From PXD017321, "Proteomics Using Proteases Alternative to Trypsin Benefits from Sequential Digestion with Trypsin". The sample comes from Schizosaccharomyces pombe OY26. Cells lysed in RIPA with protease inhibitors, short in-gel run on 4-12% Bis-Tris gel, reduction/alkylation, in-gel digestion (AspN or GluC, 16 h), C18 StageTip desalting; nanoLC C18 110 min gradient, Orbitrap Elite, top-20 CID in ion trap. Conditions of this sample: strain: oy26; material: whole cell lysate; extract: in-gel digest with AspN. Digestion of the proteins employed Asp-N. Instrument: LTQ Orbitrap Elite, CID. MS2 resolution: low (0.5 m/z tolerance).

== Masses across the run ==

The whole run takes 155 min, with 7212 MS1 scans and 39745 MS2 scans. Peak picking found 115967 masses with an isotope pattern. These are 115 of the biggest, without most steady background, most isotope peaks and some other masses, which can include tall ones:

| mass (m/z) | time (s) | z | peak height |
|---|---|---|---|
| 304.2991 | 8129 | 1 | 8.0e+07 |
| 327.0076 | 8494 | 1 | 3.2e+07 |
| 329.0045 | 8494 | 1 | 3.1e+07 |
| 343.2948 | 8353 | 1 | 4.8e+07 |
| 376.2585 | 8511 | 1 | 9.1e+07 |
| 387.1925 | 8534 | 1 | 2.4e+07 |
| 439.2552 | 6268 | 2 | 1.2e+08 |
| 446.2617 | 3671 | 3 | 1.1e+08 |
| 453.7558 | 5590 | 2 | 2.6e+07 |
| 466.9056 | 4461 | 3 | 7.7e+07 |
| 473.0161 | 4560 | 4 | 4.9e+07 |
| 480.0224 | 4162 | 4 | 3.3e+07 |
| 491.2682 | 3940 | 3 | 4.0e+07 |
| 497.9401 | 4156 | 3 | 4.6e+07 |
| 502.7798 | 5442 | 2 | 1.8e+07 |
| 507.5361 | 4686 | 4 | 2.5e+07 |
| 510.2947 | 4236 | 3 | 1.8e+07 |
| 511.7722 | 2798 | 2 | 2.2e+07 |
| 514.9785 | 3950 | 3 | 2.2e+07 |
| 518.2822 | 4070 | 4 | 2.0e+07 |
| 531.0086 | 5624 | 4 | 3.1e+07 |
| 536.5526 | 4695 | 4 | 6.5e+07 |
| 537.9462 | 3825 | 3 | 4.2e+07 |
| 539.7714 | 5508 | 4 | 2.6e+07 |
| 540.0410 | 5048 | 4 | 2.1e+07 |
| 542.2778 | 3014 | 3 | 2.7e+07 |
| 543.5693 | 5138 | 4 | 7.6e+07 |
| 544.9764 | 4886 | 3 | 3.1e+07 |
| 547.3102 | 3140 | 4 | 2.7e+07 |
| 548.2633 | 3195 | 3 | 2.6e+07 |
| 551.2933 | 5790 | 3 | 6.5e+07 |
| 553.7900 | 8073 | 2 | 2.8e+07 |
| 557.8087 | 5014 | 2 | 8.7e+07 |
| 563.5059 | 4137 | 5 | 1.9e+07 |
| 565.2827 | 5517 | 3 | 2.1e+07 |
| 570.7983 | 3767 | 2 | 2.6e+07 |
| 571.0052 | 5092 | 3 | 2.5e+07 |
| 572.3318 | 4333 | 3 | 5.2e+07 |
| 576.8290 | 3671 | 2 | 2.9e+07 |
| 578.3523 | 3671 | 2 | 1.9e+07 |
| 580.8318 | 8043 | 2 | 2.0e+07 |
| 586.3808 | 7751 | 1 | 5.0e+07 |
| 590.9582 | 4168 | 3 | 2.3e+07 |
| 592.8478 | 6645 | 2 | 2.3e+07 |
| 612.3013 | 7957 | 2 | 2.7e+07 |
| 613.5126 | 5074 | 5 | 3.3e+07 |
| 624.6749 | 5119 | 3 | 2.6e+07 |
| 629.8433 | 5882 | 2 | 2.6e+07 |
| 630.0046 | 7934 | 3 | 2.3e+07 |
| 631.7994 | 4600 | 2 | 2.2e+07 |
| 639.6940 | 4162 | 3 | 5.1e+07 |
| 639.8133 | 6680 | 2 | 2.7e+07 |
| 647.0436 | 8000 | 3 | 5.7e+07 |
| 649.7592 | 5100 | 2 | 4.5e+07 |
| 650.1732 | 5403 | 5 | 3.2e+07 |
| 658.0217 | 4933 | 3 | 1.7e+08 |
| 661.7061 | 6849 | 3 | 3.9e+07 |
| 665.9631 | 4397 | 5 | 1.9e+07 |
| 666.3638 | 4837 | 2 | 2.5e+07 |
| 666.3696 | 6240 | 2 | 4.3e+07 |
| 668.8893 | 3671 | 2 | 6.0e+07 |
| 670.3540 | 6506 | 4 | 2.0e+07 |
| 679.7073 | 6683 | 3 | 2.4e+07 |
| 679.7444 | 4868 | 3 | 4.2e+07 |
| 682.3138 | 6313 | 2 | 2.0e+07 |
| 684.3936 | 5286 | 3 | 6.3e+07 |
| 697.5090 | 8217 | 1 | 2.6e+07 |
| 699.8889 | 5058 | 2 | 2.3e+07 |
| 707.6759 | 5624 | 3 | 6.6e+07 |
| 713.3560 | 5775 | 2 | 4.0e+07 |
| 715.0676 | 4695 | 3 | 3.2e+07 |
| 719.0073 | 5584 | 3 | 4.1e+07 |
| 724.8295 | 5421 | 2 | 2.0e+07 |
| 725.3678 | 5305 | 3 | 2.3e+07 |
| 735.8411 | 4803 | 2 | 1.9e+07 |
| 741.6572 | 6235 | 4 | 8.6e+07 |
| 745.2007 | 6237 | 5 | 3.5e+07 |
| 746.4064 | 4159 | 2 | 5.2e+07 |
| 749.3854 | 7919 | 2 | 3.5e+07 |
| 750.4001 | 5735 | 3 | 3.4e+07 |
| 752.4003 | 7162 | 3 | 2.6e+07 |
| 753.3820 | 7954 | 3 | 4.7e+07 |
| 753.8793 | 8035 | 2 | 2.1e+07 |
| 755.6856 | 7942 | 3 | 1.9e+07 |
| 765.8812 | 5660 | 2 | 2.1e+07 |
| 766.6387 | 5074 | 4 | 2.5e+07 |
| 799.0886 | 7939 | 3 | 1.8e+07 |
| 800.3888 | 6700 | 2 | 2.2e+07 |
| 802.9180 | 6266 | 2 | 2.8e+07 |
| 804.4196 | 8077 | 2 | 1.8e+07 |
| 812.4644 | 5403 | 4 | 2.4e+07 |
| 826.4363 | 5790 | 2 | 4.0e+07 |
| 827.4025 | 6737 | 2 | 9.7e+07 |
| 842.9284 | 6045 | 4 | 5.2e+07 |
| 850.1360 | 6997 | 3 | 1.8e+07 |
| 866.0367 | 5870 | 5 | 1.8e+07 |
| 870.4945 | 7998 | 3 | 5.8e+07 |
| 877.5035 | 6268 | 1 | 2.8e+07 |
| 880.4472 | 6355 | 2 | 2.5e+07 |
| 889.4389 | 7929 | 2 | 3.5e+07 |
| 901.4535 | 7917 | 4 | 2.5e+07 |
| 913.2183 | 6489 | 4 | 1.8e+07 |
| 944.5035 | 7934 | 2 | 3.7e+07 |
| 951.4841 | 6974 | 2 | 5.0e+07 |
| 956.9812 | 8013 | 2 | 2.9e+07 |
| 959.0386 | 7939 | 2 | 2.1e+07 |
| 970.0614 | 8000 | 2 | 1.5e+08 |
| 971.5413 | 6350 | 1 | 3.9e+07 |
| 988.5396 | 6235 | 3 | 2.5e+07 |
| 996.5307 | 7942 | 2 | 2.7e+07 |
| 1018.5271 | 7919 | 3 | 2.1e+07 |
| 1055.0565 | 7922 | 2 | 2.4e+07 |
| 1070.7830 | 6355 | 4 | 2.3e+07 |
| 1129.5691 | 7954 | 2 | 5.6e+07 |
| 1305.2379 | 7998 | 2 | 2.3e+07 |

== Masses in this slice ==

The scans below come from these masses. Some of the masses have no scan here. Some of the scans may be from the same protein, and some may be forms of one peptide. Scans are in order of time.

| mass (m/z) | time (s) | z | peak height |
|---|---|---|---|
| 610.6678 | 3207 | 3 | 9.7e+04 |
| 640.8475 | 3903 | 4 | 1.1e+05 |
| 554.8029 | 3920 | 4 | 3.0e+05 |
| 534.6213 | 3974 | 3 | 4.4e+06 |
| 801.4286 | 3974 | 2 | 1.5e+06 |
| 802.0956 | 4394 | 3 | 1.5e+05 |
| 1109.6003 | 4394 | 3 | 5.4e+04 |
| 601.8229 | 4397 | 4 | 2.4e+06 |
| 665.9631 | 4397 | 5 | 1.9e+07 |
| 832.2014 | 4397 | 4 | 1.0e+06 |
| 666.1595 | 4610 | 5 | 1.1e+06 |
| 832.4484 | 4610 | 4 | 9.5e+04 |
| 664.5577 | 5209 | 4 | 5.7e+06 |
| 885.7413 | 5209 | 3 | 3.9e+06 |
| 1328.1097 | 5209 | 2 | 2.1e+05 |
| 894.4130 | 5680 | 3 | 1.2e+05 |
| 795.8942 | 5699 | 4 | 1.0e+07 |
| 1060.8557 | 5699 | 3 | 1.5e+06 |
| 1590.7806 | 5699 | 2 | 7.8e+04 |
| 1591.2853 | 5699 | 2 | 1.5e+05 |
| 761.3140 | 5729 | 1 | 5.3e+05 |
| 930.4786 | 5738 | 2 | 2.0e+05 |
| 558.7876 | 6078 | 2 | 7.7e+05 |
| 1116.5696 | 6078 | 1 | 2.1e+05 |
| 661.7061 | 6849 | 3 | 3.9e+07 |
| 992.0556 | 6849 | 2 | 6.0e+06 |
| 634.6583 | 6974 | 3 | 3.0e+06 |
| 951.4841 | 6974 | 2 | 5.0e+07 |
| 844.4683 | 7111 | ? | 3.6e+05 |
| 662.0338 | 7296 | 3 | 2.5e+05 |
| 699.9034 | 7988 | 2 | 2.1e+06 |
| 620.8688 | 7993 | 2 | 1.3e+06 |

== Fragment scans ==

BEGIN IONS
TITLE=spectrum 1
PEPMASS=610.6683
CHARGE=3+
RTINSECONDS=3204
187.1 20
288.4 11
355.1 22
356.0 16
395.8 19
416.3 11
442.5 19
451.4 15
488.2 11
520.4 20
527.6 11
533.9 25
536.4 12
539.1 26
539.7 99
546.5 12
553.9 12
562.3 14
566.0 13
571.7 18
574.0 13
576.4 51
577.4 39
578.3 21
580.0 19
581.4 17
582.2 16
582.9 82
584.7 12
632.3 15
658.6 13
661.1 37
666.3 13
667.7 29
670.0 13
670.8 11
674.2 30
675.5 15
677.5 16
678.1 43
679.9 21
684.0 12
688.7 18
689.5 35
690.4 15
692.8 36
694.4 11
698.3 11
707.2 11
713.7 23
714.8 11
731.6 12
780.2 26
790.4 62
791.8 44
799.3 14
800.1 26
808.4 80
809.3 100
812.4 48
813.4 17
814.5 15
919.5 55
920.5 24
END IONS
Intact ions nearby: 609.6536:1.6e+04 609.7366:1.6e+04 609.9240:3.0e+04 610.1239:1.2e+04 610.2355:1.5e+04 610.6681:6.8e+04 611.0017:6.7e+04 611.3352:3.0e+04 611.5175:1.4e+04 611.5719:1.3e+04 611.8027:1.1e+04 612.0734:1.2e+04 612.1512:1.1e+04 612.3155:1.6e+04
Ions assigned: y3 = 416.3; y4 = 576.4; y5 = 689.5; y6 = 790.4; y7 = 919.5; y12++ = 731.6; y13++ = 780.2; y14++ = 808.4; b7 = 698.3; b8 = 812.4; a2 = 187.1; y5 isotope = 690.4; b8 isotope = 813.4; y7 isotope = 920.5
Peptide: TIGPKSNNVETLC(+57.02)KLR
Estimated confidence: almost certain, 99%
Other possibilities: none

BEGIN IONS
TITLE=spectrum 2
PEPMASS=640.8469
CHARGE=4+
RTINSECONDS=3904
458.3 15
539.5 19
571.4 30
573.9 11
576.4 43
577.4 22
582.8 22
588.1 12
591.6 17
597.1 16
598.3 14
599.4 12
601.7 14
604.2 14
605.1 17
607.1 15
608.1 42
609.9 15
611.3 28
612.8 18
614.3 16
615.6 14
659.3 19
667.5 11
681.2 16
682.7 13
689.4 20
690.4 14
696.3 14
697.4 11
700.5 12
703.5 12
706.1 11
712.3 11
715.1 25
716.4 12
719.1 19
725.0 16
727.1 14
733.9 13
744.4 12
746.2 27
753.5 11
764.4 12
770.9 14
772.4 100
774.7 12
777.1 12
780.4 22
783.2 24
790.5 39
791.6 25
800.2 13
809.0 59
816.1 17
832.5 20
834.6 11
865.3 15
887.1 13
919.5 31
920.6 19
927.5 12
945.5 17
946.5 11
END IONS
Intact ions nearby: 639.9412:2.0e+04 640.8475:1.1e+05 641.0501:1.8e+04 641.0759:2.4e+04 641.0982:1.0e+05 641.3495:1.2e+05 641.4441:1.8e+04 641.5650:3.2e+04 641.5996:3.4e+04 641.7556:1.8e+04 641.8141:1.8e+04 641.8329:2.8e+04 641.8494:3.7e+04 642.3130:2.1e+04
Against scan 1, the neutral mass is about 730.38 Da heavier. The peaks in common include that scan's y4, y5, y6 and y7.
Ions assigned: y4 = 576.4; y5 = 689.4; y6 = 790.5; y7 = 919.5; y11++ = 667.5; b4 = 458.3; b5 = 571.4; b7 = 832.5; b8 = 945.5; b13++ = 715.1; b8-H2O or b17-H2O++ = 927.5; y6 isotope = 791.6; y7 isotope = 920.6; b8 isotope = 946.5
Peptide: RTSIIC(+57.02)TIGPKSNNVETLC(+57.02)KLR
Estimated confidence: highly likely, 90%
Other possibilities: none

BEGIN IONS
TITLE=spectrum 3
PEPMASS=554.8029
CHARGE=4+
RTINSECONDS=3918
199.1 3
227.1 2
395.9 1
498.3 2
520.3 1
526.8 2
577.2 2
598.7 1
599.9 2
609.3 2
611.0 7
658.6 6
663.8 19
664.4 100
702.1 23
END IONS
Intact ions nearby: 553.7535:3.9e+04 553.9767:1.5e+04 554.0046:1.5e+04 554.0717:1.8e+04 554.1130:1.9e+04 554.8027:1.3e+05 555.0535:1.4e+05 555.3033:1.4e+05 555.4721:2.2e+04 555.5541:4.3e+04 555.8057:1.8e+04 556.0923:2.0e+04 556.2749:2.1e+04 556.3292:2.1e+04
Ions assigned: y16+++ = 611.0; y17+++ = 664.4; y18+++ = 702.1; a2 = 199.1
Peptide: IIC(+57.02)TIGPKSNNVETLC(+57.02)KLR
Estimated confidence: highly likely, 90%
Other possibilities: none

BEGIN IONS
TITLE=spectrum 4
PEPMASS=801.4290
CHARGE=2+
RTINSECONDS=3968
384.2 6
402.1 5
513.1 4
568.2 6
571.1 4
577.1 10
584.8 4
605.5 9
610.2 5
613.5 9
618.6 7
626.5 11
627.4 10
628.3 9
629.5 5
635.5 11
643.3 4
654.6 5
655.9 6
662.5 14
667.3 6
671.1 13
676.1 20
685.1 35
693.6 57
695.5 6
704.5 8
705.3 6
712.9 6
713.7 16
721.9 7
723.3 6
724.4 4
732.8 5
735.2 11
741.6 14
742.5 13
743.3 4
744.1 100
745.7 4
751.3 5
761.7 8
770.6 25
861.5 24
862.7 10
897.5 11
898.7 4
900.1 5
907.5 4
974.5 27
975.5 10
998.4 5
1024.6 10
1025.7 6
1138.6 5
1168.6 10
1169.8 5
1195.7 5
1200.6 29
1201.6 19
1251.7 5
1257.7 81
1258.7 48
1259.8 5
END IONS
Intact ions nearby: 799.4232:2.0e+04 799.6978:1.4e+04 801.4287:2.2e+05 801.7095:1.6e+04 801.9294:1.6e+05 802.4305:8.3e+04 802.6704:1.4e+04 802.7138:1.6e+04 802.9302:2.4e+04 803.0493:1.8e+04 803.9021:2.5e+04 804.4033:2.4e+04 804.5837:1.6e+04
Ions assigned: y9 = 861.5; y10 = 974.5; y12 = 1200.6; y13 = 1257.7; y14++ = 693.6; y15++ = 744.1; b4 = 402.1; b8 = 897.5; b9 = 998.4; b11 = 1168.6; b12++ = 635.5; b13++ = 685.1; b4-H2O = 384.2; b6-H2O = 610.2; b7-H2O = 723.3; b12-H2O = 1251.7; y10 isotope = 975.5; y12 isotope = 1201.6; y13 isotope = 1258.7
Peptide: DTKGPEIRTGLTVGGT
Estimated confidence: almost certain, 99%
Other possibilities: none

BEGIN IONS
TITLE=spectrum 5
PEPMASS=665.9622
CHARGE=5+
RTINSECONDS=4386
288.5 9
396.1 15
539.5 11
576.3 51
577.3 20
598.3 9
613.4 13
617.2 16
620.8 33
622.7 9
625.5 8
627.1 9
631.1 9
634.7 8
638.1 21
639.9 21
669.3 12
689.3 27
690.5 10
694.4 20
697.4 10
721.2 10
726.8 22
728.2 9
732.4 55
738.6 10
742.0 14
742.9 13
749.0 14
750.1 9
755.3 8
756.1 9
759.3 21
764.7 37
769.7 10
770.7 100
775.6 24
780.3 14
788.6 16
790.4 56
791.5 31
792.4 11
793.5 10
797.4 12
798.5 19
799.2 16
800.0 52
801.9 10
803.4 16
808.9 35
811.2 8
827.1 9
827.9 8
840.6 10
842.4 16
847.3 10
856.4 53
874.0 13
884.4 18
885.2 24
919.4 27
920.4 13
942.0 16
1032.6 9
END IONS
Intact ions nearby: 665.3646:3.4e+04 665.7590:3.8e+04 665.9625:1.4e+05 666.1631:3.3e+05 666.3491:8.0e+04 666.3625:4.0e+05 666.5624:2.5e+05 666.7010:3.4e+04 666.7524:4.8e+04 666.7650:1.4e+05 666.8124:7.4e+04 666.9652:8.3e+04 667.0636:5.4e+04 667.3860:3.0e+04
Relative to scan 2, the neutral mass is about 765.42 Da heavier. Recurring here: that scan's y4, y5, y6 and y7.
Ions assigned: y4 = 576.3; y5 = 689.3; y6 = 790.4; y7 = 919.4; b13++ = 749.0; b15++ = 856.4; b16++ = 884.4; b20+++ = 732.4; y4 isotope = 577.3; y5 isotope = 690.5; y6 isotope = 791.5; y7 isotope = 920.4
Peptide: DIPAVNRRTSIIC(+57.02)TIGPKSNNVETLC(+57.02)KLR
Estimated confidence: almost certain, 99%
Other possibilities: none

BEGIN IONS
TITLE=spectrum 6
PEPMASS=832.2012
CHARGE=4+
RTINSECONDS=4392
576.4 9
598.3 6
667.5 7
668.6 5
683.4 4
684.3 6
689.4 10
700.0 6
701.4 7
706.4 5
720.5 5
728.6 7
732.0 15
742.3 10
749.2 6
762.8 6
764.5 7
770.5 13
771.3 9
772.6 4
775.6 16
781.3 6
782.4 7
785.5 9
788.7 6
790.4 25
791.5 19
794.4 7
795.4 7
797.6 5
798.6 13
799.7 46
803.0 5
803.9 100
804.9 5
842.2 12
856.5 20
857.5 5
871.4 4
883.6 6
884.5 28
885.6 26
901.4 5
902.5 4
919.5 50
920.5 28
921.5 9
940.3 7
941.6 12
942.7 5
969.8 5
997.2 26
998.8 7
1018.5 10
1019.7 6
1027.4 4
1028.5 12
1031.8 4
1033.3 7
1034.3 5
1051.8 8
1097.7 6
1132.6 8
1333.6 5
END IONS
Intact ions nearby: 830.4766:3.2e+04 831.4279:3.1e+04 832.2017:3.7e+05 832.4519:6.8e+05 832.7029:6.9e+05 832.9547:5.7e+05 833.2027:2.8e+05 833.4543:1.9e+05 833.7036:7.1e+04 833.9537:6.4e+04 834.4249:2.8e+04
Same neutral mass as scan 5, in a different charge state and at about the same time. The peaks in common include scan 5's b16++, y4, y5, y6 and y7.
Ions assigned: y4 = 576.4; y5 = 689.4; y6 = 790.4; y7 = 919.5; y8 = 1018.5; y9 = 1132.6; y11 = 1333.6; b14++ = 799.7; b16++ = 884.5; b18++ = 997.2; b20++ = 1097.7; y7 isotope = 920.5; y8 isotope = 1019.7
Peptide: DIPAVNRRTSIIC(+57.02)TIGPKSNNVETLC(+57.02)KLR
Estimated confidence: highly likely, 90%
Other possibilities: none

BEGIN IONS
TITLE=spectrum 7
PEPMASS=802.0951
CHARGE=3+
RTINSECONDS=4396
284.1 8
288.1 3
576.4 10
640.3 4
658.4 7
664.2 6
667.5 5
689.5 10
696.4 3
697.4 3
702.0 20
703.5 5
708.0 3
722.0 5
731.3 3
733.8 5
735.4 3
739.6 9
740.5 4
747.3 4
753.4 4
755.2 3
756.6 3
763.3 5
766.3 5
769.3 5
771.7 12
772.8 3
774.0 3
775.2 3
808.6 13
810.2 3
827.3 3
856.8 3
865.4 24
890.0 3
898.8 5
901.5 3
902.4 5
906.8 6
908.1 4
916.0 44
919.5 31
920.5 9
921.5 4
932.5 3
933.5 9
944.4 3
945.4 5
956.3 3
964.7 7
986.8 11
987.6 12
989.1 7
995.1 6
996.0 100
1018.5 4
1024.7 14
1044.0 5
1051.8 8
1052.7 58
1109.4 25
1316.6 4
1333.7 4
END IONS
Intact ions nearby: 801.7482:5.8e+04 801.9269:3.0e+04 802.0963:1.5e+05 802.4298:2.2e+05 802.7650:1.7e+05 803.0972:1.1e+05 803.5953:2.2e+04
Compared with scan 2, the neutral mass is about 156.10 Da lighter. Shared peaks include scan 2's y4, y5, y7 and y11++.
Ions assigned: y2 = 288.1; y4 = 576.4; y5 = 689.5; y7 = 919.5; y8 = 1018.5; y11 = 1333.7; y11++ = 667.5; y14++ = 808.6; y15++ = 865.4; y18+++ = 702.0; y19+++ = 739.6; b18++ = 995.1; y7-H2O = 901.5; b3-H2O = 284.1; y7 isotope = 920.5
Peptide: TSIIC(+57.02)TIGPKSNNVETLC(+57.02)KLR
Estimated confidence: almost certain, 99%
Other possibilities: none

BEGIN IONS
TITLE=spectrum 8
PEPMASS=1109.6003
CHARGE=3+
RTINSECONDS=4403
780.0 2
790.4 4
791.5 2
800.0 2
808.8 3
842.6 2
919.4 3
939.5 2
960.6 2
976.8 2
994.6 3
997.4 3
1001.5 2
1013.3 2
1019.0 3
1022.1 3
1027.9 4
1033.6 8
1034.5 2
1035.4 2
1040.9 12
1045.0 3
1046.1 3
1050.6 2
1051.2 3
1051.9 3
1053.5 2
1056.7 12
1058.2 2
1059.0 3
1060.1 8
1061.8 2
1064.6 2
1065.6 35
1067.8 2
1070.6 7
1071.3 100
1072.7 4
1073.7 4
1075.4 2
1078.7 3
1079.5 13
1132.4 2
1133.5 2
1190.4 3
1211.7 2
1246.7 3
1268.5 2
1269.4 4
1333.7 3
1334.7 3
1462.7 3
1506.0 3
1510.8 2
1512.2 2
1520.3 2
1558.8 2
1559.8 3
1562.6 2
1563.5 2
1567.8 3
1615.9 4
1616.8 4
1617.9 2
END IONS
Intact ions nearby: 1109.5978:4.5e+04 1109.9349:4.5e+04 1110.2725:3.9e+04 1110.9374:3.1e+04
Ions assigned: y6 = 790.4; y7 = 919.4; y10 = 1246.7; y11 = 1333.7; y14 = 1615.9; y28+++ = 1071.3; b19++ = 1040.9; y6 isotope = 791.5; y11 isotope = 1334.7; y14 isotope = 1616.8
Peptide: DIPAVNRRTSIIC(+57.02)TIGPKSNNVETLC(+57.02)KLR picked at isotope +1
Estimated confidence: highly likely, 85%
Other possibilities: DIPAVN(+0.98)RRTSIIC(+57.02)TIGPKSNNVETLC(+57.02)KLR, less likely, 5%

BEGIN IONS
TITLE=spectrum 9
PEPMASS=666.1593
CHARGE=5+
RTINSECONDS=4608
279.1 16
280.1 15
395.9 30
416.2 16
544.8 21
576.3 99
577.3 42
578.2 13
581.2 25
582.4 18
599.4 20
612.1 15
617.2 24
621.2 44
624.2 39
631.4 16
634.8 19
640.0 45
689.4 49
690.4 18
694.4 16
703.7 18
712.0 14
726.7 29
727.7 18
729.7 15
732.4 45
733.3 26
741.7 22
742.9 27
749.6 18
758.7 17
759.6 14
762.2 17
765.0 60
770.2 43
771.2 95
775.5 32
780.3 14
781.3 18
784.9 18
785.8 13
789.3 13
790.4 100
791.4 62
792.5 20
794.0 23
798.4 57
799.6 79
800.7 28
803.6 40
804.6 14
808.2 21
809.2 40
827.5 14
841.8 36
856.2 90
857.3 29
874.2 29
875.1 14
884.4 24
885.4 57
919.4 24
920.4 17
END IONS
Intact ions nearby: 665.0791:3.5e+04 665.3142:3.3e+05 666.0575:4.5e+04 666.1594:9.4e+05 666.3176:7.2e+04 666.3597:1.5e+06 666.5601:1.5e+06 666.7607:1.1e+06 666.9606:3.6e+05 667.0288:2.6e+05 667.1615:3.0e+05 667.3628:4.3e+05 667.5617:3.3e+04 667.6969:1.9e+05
Ions assigned: y3 = 416.2; y4 = 576.3; y5 = 689.4; y6 = 790.4; y6++ = 395.9; y7 = 919.4; y14++ = 809.2; b14++ = 799.6; b15++ = 856.2; b16++ = 884.4; b22+++ = 803.6; y4 isotope = 577.3; y5 isotope = 690.4; y6 isotope = 791.4; y7 isotope = 920.4
Peptide: DIPAVNRRTSIIC(+57.02)TIGPKSN(+0.98)NVETLC(+57.02)KLR
Estimated confidence: less likely, 30%
Other possibilities: DIPAVNRRTSIIC(+57.02)TIGPKSNN(+0.98)VETLC(+57.02)KLR, less likely, 25%; DIPAVNRRTSIIC(+57.02)TIGPKSNNVETLC(+57.02)KLR(+0.98), less likely, 20%; something unlisted, less likely, 25%

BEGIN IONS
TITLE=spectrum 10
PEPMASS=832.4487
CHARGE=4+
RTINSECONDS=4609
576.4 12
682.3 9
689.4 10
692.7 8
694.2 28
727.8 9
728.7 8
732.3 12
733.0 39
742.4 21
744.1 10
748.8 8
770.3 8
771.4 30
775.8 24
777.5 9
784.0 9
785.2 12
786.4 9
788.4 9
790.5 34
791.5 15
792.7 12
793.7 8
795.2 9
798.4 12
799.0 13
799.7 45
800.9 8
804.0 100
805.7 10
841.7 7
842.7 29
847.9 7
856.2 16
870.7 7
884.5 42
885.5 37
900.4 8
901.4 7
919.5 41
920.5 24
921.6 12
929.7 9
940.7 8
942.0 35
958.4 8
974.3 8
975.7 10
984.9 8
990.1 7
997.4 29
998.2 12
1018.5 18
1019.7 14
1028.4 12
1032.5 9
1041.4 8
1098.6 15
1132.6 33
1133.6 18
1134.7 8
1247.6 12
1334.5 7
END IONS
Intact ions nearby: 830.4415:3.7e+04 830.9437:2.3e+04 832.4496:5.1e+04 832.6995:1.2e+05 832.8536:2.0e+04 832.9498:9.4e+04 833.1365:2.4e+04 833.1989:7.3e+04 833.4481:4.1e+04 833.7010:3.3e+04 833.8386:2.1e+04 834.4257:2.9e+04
Ions assigned: y4 = 576.4; y5 = 689.4; y6 = 790.5; y7 = 919.5; y8 = 1018.5; y9 = 1132.6; y10 = 1247.6; y11 = 1334.5; b13++ = 748.8; b14++ = 799.7; b15++ = 856.2; b16++ = 884.5; b18++ = 997.4; y6 isotope = 791.5; y7 isotope = 920.5; y8 isotope = 1019.7; y9 isotope = 1133.6
Peptide: DIPAVNRRTSIIC(+57.02)TIGPKSN(+0.98)NVETLC(+57.02)KLR
Estimated confidence: about even, 40%
Other possibilities: DIPAVNRRTSIIC(+57.02)TIGPKSNN(+0.98)VETLC(+57.02)KLR, less likely, 35%; something unlisted, less likely, 25%

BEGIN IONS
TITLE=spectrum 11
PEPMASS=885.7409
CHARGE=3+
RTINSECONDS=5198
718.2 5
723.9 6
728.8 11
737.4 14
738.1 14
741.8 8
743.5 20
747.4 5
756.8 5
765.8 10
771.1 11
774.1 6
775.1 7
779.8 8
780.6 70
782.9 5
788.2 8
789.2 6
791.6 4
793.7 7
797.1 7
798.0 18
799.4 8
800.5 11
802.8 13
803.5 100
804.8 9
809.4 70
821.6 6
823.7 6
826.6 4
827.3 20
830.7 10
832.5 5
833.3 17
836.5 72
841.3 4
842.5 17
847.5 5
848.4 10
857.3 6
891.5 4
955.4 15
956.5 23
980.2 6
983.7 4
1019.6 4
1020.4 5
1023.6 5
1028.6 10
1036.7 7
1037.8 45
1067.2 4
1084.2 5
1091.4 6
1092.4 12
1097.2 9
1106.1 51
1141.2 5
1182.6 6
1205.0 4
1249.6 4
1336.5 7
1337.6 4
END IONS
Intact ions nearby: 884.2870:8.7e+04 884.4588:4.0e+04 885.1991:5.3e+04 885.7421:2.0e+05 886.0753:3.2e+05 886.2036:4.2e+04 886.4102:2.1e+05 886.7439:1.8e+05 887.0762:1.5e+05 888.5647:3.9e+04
Ions assigned: y10 = 1182.6; y19++ = 1141.2; b11 = 1249.6; b12 = 1336.5; b14++ = 765.8; b15++ = 809.4; b17++ = 955.4; y8-H2O = 1020.4; b15-H2O++ = 800.5; b13++ or b19+++ = 737.4; b12 isotope = 1337.6
Peptide: DAGMNIVRMNFSHGSYEYHQSVI
Estimated confidence: highly likely, 90%
Other possibilities: none

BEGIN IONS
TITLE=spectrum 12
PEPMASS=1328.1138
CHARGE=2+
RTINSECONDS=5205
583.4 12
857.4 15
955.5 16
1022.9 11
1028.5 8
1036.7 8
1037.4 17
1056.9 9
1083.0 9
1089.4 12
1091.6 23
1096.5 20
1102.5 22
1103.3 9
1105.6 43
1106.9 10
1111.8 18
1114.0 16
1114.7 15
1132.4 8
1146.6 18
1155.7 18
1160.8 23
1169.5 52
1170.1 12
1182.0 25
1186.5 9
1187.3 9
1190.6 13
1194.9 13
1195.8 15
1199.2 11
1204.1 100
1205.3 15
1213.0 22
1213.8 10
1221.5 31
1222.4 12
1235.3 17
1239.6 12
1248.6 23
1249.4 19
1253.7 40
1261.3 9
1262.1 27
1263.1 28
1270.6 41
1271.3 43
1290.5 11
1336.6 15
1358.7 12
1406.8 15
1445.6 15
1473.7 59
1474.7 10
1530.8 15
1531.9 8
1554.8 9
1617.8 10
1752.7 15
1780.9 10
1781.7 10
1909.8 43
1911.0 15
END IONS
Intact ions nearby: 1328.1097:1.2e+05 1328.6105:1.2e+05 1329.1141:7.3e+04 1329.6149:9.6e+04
Ions assigned: y5 = 583.4; y12 = 1406.8; y21++ = 1235.3; y22++ = 1270.6; b8 = 857.4; b10 = 1102.5; b12 = 1336.6; b13 = 1473.7; b14 = 1530.8; b15 = 1617.8; b16 = 1780.9; b17 = 1909.8; b19++ = 1105.6; b20++ = 1169.5; b10 isotope = 1103.3; b13 isotope = 1474.7; b14 isotope = 1531.9; b16 isotope = 1781.7; b17 isotope = 1911.0
Peptide: DAGMNIVRMNFSHGSYEYHQSVI
Estimated confidence: almost certain, 99%
Other possibilities: none

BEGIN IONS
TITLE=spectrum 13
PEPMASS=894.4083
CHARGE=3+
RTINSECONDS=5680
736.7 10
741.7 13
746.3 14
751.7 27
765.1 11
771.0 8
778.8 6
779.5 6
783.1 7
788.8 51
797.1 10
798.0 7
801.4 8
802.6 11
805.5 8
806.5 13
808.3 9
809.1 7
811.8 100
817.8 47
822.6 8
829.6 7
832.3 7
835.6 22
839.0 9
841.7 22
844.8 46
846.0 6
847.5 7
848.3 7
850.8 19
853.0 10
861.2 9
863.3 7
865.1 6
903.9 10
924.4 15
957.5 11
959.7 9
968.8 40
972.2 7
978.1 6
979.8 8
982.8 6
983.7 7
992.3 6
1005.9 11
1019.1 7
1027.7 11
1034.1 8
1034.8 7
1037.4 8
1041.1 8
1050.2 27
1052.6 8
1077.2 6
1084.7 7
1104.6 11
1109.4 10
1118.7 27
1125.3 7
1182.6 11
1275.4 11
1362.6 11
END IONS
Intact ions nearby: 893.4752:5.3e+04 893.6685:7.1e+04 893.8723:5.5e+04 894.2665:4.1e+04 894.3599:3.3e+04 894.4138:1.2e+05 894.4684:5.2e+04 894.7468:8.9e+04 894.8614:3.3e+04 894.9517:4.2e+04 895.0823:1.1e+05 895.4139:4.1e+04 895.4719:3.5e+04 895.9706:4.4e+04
Relative to scan 11, the neutral mass is about 26.00 Da heavier. Shifted by that mass, divided by the ion's charge: that scan's b12 to 1362.6, b14++ to 778.8, b15++ to 822.6, b17++ to 968.8.
Ions assigned: y6 = 746.3; y16++ = 978.1; y17++ = 1027.7; b12 = 1362.6; b14++ = 778.8; b15++ = 822.6; b16++ = 903.9; b17++ = 968.8; b18++ = 1050.2; b19++ = 1118.7; b20+++ = 788.8; b21+++ = 817.8; b22+++ = 850.8; y10 or b20++ = 1182.6; b11 or b22++ = 1275.4
Peptide: (+26.02)-DAGMNIVRMNFSHGSYEYHQSVI
Estimated confidence: about even, 55%
Other possibilities: something unlisted, about even, 45%

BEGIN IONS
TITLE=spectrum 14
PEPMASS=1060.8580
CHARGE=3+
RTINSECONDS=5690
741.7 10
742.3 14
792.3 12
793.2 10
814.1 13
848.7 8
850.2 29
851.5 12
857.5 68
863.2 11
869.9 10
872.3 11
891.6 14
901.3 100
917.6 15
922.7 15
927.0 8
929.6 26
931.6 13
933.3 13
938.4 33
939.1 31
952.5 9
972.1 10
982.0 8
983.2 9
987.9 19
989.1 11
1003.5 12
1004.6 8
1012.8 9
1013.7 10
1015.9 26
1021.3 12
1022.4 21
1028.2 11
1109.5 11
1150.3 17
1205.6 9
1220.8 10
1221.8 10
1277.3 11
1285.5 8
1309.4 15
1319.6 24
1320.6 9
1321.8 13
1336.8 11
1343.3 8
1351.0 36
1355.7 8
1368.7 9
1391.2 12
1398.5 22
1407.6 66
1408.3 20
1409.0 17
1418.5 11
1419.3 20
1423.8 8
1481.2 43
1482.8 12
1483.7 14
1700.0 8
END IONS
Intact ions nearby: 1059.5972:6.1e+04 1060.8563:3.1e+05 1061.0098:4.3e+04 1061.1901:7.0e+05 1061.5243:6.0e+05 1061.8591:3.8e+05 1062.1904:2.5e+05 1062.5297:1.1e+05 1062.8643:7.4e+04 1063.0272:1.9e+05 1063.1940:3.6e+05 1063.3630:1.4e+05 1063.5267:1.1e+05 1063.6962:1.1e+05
Ions assigned: y9 = 1022.4; y10 = 1109.5; y12 = 1319.6; y24++ = 1277.3; b13 = 1368.7; b16++ = 792.3; b18++ = 931.6; b25+++ = 857.5; b26++ = 1351.0; b27++ = 1407.6; b27+++ = 938.4; b17++ or y15++ = 850.2; y23++ or b24++ = 1220.8; y12 isotope = 1320.6
Peptide: DTKGPEIRTGLTVGGTDYPISSGHEMIFTT
Estimated confidence: highly likely, 90%
Other possibilities: none

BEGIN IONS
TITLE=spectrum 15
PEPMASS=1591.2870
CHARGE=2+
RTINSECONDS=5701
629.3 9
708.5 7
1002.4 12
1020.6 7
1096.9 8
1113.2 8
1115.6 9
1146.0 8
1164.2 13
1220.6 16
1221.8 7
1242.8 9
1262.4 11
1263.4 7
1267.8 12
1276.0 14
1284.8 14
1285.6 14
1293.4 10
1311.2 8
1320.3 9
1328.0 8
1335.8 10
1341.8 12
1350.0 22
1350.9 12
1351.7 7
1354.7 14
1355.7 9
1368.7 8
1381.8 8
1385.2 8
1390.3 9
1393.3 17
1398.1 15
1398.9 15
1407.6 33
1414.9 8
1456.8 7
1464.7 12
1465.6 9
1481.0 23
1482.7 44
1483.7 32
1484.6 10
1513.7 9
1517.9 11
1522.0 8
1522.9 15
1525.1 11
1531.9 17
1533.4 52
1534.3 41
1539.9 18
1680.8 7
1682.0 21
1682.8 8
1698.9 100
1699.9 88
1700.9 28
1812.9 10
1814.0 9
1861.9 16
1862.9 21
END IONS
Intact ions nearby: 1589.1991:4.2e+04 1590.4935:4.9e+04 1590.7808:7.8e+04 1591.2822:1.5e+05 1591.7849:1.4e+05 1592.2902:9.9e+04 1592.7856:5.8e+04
Ions assigned: y13 = 1482.7; y17 = 1812.9; y26++ = 1390.3; y29++ = 1533.4; b13 = 1368.7; b18 = 1861.9; y23++ or b24++ = 1220.6; y25++ or b26-H2O++ = 1341.8; b27++ or b14-H2O = 1407.6; y13-H2O or b15-H2O = 1464.7; y15 or b17 = 1698.9; y13 isotope = 1483.7; y17 isotope = 1814.0; b18 isotope = 1862.9
Peptide: DTKGPEIRTGLTVGGTDYPISSGHEMIFTT picked at isotope +1
Estimated confidence: highly likely, 90%
Other possibilities: none

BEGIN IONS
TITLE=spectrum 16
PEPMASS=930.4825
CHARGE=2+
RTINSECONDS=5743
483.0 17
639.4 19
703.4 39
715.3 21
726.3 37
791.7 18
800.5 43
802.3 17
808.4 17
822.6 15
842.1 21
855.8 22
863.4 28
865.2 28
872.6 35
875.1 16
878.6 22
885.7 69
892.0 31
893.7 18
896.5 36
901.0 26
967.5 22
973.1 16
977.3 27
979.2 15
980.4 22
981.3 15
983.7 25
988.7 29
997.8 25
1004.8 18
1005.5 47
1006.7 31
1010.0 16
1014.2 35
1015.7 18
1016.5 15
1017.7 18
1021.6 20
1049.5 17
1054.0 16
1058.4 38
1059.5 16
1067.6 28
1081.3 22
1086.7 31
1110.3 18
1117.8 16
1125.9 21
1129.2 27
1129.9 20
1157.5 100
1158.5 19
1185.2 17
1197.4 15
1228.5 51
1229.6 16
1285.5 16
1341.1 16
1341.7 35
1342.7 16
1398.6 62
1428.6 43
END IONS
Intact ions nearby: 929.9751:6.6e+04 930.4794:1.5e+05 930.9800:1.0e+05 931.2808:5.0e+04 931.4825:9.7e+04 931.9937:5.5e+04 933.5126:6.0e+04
Ions assigned: y7 = 703.4; y8 = 802.3; y9 = 988.7; y12 = 1341.7; y13 = 1428.6; b9 = 872.6; b10 = 1058.4; b11 = 1157.5; b12 = 1228.5; b13 = 1285.5; b14 = 1398.6; b8-H2O = 726.3; b10 isotope = 1059.5; b11 isotope = 1158.5; b12 isotope = 1229.6; y12 isotope = 1342.7
Peptide: SSSAVSPKQWVAGLNSEL
Estimated confidence: almost certain, 99%
Other possibilities: none

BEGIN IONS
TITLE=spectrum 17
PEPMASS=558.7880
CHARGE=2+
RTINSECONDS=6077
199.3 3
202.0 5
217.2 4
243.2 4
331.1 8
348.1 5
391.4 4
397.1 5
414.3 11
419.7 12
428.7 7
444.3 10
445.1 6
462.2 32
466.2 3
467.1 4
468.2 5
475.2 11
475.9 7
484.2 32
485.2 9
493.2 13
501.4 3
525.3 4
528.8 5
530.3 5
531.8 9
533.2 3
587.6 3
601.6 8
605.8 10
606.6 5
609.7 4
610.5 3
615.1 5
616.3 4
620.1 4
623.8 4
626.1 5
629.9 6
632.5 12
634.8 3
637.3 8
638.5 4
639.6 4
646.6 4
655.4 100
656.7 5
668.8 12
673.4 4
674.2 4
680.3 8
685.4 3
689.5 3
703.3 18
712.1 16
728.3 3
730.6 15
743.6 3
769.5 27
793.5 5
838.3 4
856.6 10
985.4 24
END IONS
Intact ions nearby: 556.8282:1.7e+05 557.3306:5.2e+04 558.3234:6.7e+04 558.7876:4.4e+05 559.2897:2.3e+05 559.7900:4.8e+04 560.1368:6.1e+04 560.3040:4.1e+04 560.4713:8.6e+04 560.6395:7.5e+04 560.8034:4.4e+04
Against scan 16, the neutral mass is about 743.39 Da lighter. Shared peaks include that scan's y7. Shifted by that mass: that scan's b11 to 414.3 (b3 here), b14 to 655.4 (b6 here).
Ions assigned: y4 = 462.2; y6 = 632.5; y7 = 703.3; b3 = 414.3; b6 = 655.4; b7 = 769.5; b8 = 856.6; b9 = 985.4; y2-H2O = 243.2; y4-H2O = 444.3; y7-H2O = 685.4; b3-NH3 = 397.1; b4-H2O = 467.1; b4-NH3 = 468.2; b5-NH3 = 525.3; b6-H2O = 637.3
Peptide: QWVAGLNSEL
Estimated confidence: almost certain, 99%
Other possibilities: none

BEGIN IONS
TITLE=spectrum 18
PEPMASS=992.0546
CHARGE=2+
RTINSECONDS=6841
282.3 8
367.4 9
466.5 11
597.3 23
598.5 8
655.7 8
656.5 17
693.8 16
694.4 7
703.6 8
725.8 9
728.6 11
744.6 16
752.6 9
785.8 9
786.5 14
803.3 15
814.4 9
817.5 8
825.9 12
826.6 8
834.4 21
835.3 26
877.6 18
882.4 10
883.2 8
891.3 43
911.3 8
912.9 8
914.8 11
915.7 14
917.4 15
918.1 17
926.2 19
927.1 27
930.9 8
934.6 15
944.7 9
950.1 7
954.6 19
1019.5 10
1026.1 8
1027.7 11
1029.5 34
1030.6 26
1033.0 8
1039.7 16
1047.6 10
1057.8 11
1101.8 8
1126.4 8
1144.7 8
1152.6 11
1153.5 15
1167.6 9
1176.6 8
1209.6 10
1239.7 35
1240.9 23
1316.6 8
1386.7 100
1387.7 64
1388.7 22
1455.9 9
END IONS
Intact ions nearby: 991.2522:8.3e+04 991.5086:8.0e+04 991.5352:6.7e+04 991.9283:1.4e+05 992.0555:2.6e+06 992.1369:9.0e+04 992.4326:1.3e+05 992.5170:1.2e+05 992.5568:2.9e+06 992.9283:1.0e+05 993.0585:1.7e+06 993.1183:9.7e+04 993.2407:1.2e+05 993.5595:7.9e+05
Ions assigned: y6 = 597.3; y7 = 744.6; y9 = 954.6; y17++ = 877.6; y18++ = 934.6; b6 = 656.5; b8 = 814.4; b10 = 1029.5; b11 = 1126.4; b12 = 1239.7; b13 = 1386.7; b17++ = 891.3; y11-NH3 = 1152.6; a8 = 786.5; b10 isotope = 1030.6; b13 isotope = 1387.7
Peptide: DNARKASATNPLFPLAIAL
Estimated confidence: almost certain, 99%
Other possibilities: none

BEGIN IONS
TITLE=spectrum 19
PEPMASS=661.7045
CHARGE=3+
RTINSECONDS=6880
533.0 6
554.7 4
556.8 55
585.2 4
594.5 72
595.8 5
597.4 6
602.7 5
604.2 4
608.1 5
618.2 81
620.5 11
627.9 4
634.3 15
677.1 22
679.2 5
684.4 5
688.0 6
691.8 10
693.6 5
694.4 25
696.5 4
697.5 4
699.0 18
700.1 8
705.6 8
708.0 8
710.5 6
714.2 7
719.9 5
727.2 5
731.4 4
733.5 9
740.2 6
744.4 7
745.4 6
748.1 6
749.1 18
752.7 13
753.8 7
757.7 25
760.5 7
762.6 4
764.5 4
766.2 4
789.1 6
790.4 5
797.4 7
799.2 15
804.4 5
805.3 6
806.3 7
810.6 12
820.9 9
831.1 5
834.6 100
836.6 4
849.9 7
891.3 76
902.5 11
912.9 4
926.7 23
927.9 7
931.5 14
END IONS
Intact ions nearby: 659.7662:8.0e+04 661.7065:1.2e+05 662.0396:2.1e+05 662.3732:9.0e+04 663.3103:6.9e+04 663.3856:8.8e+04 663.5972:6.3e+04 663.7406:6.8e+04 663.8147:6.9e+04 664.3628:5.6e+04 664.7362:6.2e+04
The same neutral mass as scan 18, in a different charge state. Recurring here: that scan's b17++, y6 and y7.
Ions assigned: y6 = 597.4; y7 = 744.4; b12++ = 620.5; b15++ = 799.2; b16++ = 834.6; b16+++ = 556.8; b17++ = 891.3; b17+++ = 594.5; b18++ = 926.7; b18+++ = 618.2; b14-H2O++ = 733.5
Peptide: DNARKASATNPLFPLAIAL
Estimated confidence: highly likely, 90%
Other possibilities: none

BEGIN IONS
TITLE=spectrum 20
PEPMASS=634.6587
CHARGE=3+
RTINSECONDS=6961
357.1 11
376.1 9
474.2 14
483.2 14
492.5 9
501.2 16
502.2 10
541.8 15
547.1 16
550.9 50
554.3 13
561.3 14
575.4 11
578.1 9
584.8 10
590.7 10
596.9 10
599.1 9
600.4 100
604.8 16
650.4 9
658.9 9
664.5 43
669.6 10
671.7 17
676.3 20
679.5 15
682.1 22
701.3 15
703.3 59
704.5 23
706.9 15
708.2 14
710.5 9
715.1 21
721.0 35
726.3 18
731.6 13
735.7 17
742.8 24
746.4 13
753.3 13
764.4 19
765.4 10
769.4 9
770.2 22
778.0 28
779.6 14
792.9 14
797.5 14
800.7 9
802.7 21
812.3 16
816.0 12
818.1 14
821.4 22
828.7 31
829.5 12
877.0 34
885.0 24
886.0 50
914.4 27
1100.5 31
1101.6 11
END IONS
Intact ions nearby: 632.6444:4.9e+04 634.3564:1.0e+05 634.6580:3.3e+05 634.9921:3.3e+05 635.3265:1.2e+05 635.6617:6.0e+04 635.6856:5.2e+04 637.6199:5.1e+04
Relative to scan 16, the neutral mass is about 42.00 Da heavier. The peaks in common include scan 16's y7. Moved by the same mass: scan 16's b9 to 914.4, b10 to 1100.5.
Ions assigned: y5 = 575.4; y7 = 703.3; y13++ = 715.1; y14++ = 764.4; b5 = 474.2; b6 = 561.3; b9 = 914.4; b10 = 1100.5; b10++ = 550.9; b11++ = 600.4; b13++ = 664.5; b14++ = 721.0; b15++ = 778.0; b16++ = 821.4; b17++ = 886.0; b4-H2O = 357.1; b17-H2O++ = 877.0; y7 isotope = 704.5; b10 isotope = 1101.6
Peptide: (+42.01)-SSSAVSPKQWVAGLNSEL
Estimated confidence: almost certain, 99%
Other possibilities: none

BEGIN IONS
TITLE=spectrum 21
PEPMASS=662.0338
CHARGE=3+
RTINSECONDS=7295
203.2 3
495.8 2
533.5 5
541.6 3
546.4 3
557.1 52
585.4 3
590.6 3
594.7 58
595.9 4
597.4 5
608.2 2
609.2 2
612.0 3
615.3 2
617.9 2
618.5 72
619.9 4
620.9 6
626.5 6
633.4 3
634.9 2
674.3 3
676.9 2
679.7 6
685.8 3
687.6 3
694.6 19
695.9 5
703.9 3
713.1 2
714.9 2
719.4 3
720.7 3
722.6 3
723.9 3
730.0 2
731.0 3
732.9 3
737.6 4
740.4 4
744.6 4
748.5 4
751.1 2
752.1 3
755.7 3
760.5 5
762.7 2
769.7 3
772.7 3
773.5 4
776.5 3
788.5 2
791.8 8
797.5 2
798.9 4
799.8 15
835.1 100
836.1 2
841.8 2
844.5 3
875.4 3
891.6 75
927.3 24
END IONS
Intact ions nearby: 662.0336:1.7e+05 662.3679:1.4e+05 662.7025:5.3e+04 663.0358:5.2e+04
Ions assigned: b13++ = 694.6; b15++ = 799.8; b16++ = 835.1; b16+++ = 557.1; b17++ = 891.6; b17+++ = 594.7; b18++ = 927.3; b18+++ = 618.5
Peptide: DN(+0.98)ARKASATNPLFPLAIAL
Estimated confidence: about even, 40%
Other possibilities: DNARKASATN(+0.98)PLFPLAIAL, less likely, 35%; DNAR(+0.98)KASATNPLFPLAIAL, less likely, 5%; something unlisted, less likely, 20%

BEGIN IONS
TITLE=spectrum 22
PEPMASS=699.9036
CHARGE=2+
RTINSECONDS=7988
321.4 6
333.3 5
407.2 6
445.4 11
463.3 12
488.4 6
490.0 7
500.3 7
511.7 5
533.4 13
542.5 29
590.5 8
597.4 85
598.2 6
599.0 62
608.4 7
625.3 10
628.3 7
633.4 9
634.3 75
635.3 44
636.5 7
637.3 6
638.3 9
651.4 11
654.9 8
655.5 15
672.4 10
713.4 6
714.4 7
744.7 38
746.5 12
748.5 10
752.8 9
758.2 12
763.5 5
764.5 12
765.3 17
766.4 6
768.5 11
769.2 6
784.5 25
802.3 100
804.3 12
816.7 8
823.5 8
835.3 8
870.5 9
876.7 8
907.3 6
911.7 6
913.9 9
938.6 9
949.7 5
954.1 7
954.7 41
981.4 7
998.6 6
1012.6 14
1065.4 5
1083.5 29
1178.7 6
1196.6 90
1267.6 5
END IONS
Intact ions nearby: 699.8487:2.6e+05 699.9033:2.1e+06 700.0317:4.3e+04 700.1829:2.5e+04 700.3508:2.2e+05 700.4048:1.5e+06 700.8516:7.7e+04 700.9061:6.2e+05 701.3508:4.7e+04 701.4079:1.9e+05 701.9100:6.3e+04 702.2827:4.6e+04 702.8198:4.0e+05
Compared with scan 18, the neutral mass is about 584.30 Da lighter. Shared peaks include scan 18's y6, y7 and y9. Moved by the same mass: scan 18's b10 to 445.4 (b5 here), b11 to 542.5 (b6 here), b12 to 655.5 (b7 here), b13 to 802.3 (b8 here).
Ions assigned: y5 = 500.3; y6 = 597.4; y7 = 744.7; y9 = 954.7; b5 = 445.4; b6 = 542.5; b7 = 655.5; b8 = 802.3; b10 = 1012.6; b11 = 1083.5; b12 = 1196.6; b13 = 1267.6; b7-NH3 = 638.3; b8-H2O = 784.5; b12-H2O = 1178.7; y6 isotope = 598.2
Peptide: ASATNPLFPLAIAL
Estimated confidence: almost certain, 99%
Other possibilities: none

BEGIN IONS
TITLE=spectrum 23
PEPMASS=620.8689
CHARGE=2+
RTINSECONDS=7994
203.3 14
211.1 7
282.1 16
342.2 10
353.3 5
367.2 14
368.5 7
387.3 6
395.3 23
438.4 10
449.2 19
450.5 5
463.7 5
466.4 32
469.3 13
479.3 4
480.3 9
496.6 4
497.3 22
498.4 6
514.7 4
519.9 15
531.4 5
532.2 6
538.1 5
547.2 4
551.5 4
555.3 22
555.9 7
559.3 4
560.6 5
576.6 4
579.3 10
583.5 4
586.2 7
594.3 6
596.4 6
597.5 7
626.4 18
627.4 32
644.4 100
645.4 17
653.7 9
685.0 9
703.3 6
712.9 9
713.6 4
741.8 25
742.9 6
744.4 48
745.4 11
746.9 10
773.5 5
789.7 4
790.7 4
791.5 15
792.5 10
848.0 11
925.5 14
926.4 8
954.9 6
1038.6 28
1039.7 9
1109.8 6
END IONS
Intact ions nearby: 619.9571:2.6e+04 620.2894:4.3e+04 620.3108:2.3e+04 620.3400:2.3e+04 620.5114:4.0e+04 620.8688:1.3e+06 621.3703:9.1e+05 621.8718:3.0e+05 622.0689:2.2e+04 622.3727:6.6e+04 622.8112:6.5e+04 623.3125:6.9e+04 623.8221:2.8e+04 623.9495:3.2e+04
Against scan 22, this peptide measures about 158.07 Da lighter. Recurring here: scan 22's y6 and y7. Shifted by that mass: that scan's b7 to 497.3 (b5 here), b8 to 644.4 (b6 here), b11 to 925.5 (b9 here), b12 to 1038.6 (b10 here).
Ions assigned: y2 = 203.3; y4 = 387.3; y6 = 597.5; y7 = 744.4; b5 = 497.3; b6 = 644.4; b9 = 925.5; b10 = 1038.6; b4-NH3 = 367.2; b5-H2O = 479.3; b5-NH3 = 480.3; b6-H2O = 626.4; b6-NH3 = 627.4; a5 = 469.3; b5 isotope = 498.4; b6 isotope = 645.4; y7 isotope = 745.4; b9 isotope = 926.4; b10 isotope = 1039.7
Peptide: ATNPLFPLAIAL
Estimated confidence: almost certain, 99%
Other possibilities: none

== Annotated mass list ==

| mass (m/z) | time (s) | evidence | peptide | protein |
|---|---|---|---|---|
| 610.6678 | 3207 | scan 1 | TIGPKSNNVETLC(+57.02)KLR | pyk1 |
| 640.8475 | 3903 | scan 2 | RTSIIC(+57.02)TIGPKSNNVETLC(+57.02)KLR | pyk1 |
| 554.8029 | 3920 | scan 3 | IIC(+57.02)TIGPKSNNVETLC(+57.02)KLR | pyk1 |
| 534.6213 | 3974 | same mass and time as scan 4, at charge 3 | DTKGPEIRTGLTVGGT | pyk1 |
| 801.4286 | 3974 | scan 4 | DTKGPEIRTGLTVGGT | pyk1 |
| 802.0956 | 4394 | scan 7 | TSIIC(+57.02)TIGPKSNNVETLC(+57.02)KLR | pyk1 |
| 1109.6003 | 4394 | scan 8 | DIPAVNRRTSIIC(+57.02)TIGPKSNNVETLC(+57.02)KLR picked at isotope +1 | pyk1 |
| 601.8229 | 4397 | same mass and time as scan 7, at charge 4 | TSIIC(+57.02)TIGPKSNNVETLC(+57.02)KLR | pyk1 |
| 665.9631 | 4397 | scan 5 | DIPAVNRRTSIIC(+57.02)TIGPKSNNVETLC(+57.02)KLR | pyk1 |
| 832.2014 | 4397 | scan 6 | DIPAVNRRTSIIC(+57.02)TIGPKSNNVETLC(+57.02)KLR | pyk1 |
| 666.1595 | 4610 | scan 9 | DIPAVNRRTSIIC(+57.02)TIGPKSN(+0.98)NVETLC(+57.02)KLR (only a guess) | pyk1, if the peptide is right |
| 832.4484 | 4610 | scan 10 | DIPAVNRRTSIIC(+57.02)TIGPKSN(+0.98)NVETLC(+57.02)KLR (only a guess) | pyk1, if the peptide is right |
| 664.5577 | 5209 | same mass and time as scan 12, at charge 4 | DAGMNIVRMNFSHGSYEYHQSVI | pyk1 |
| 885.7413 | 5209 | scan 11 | DAGMNIVRMNFSHGSYEYHQSVI | pyk1 |
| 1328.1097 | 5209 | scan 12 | DAGMNIVRMNFSHGSYEYHQSVI | pyk1 |
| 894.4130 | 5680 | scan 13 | (+26.02)-DAGMNIVRMNFSHGSYEYHQSVI (uncertain) | pyk1, if the peptide is right |
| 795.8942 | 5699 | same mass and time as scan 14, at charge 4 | DTKGPEIRTGLTVGGTDYPISSGHEMIFTT | pyk1 |
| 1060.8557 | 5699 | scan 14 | DTKGPEIRTGLTVGGTDYPISSGHEMIFTT | pyk1 |
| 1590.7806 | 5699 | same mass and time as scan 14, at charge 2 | DTKGPEIRTGLTVGGTDYPISSGHEMIFTT | pyk1 |
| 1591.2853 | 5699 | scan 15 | DTKGPEIRTGLTVGGTDYPISSGHEMIFTT picked at isotope +1 | pyk1 |
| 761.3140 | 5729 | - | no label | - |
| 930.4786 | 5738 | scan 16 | SSSAVSPKQWVAGLNSEL | pyk1 |
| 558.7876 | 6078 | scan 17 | QWVAGLNSEL | pyk1 |
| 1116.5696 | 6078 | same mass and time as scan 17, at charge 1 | QWVAGLNSEL | pyk1 |
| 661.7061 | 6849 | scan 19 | DNARKASATNPLFPLAIAL | pyk1 |
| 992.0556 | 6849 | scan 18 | DNARKASATNPLFPLAIAL | pyk1 |
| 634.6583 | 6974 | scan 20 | (+42.01)-SSSAVSPKQWVAGLNSEL | pyk1 |
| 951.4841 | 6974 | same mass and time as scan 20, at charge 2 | (+42.01)-SSSAVSPKQWVAGLNSEL | pyk1 |
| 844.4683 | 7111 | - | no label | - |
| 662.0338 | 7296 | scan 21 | DN(+0.98)ARKASATNPLFPLAIAL (site uncertain) | pyk1 |
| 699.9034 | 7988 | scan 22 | ASATNPLFPLAIAL | pyk1 |
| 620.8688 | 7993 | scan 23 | ATNPLFPLAIAL | pyk1 |

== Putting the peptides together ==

- Scans 1, 2, 3, 4, 5, 6, 7, 8, 11, 12, 14, 15, 16, 17, 18, 19, 20, 21, 22 and 23: 13 peptides of Pyruvate kinase (pyk1, Q10208). These scans cover residues 2-120 of its 509 residues. Scans 9, 10 and 13 may belong here too.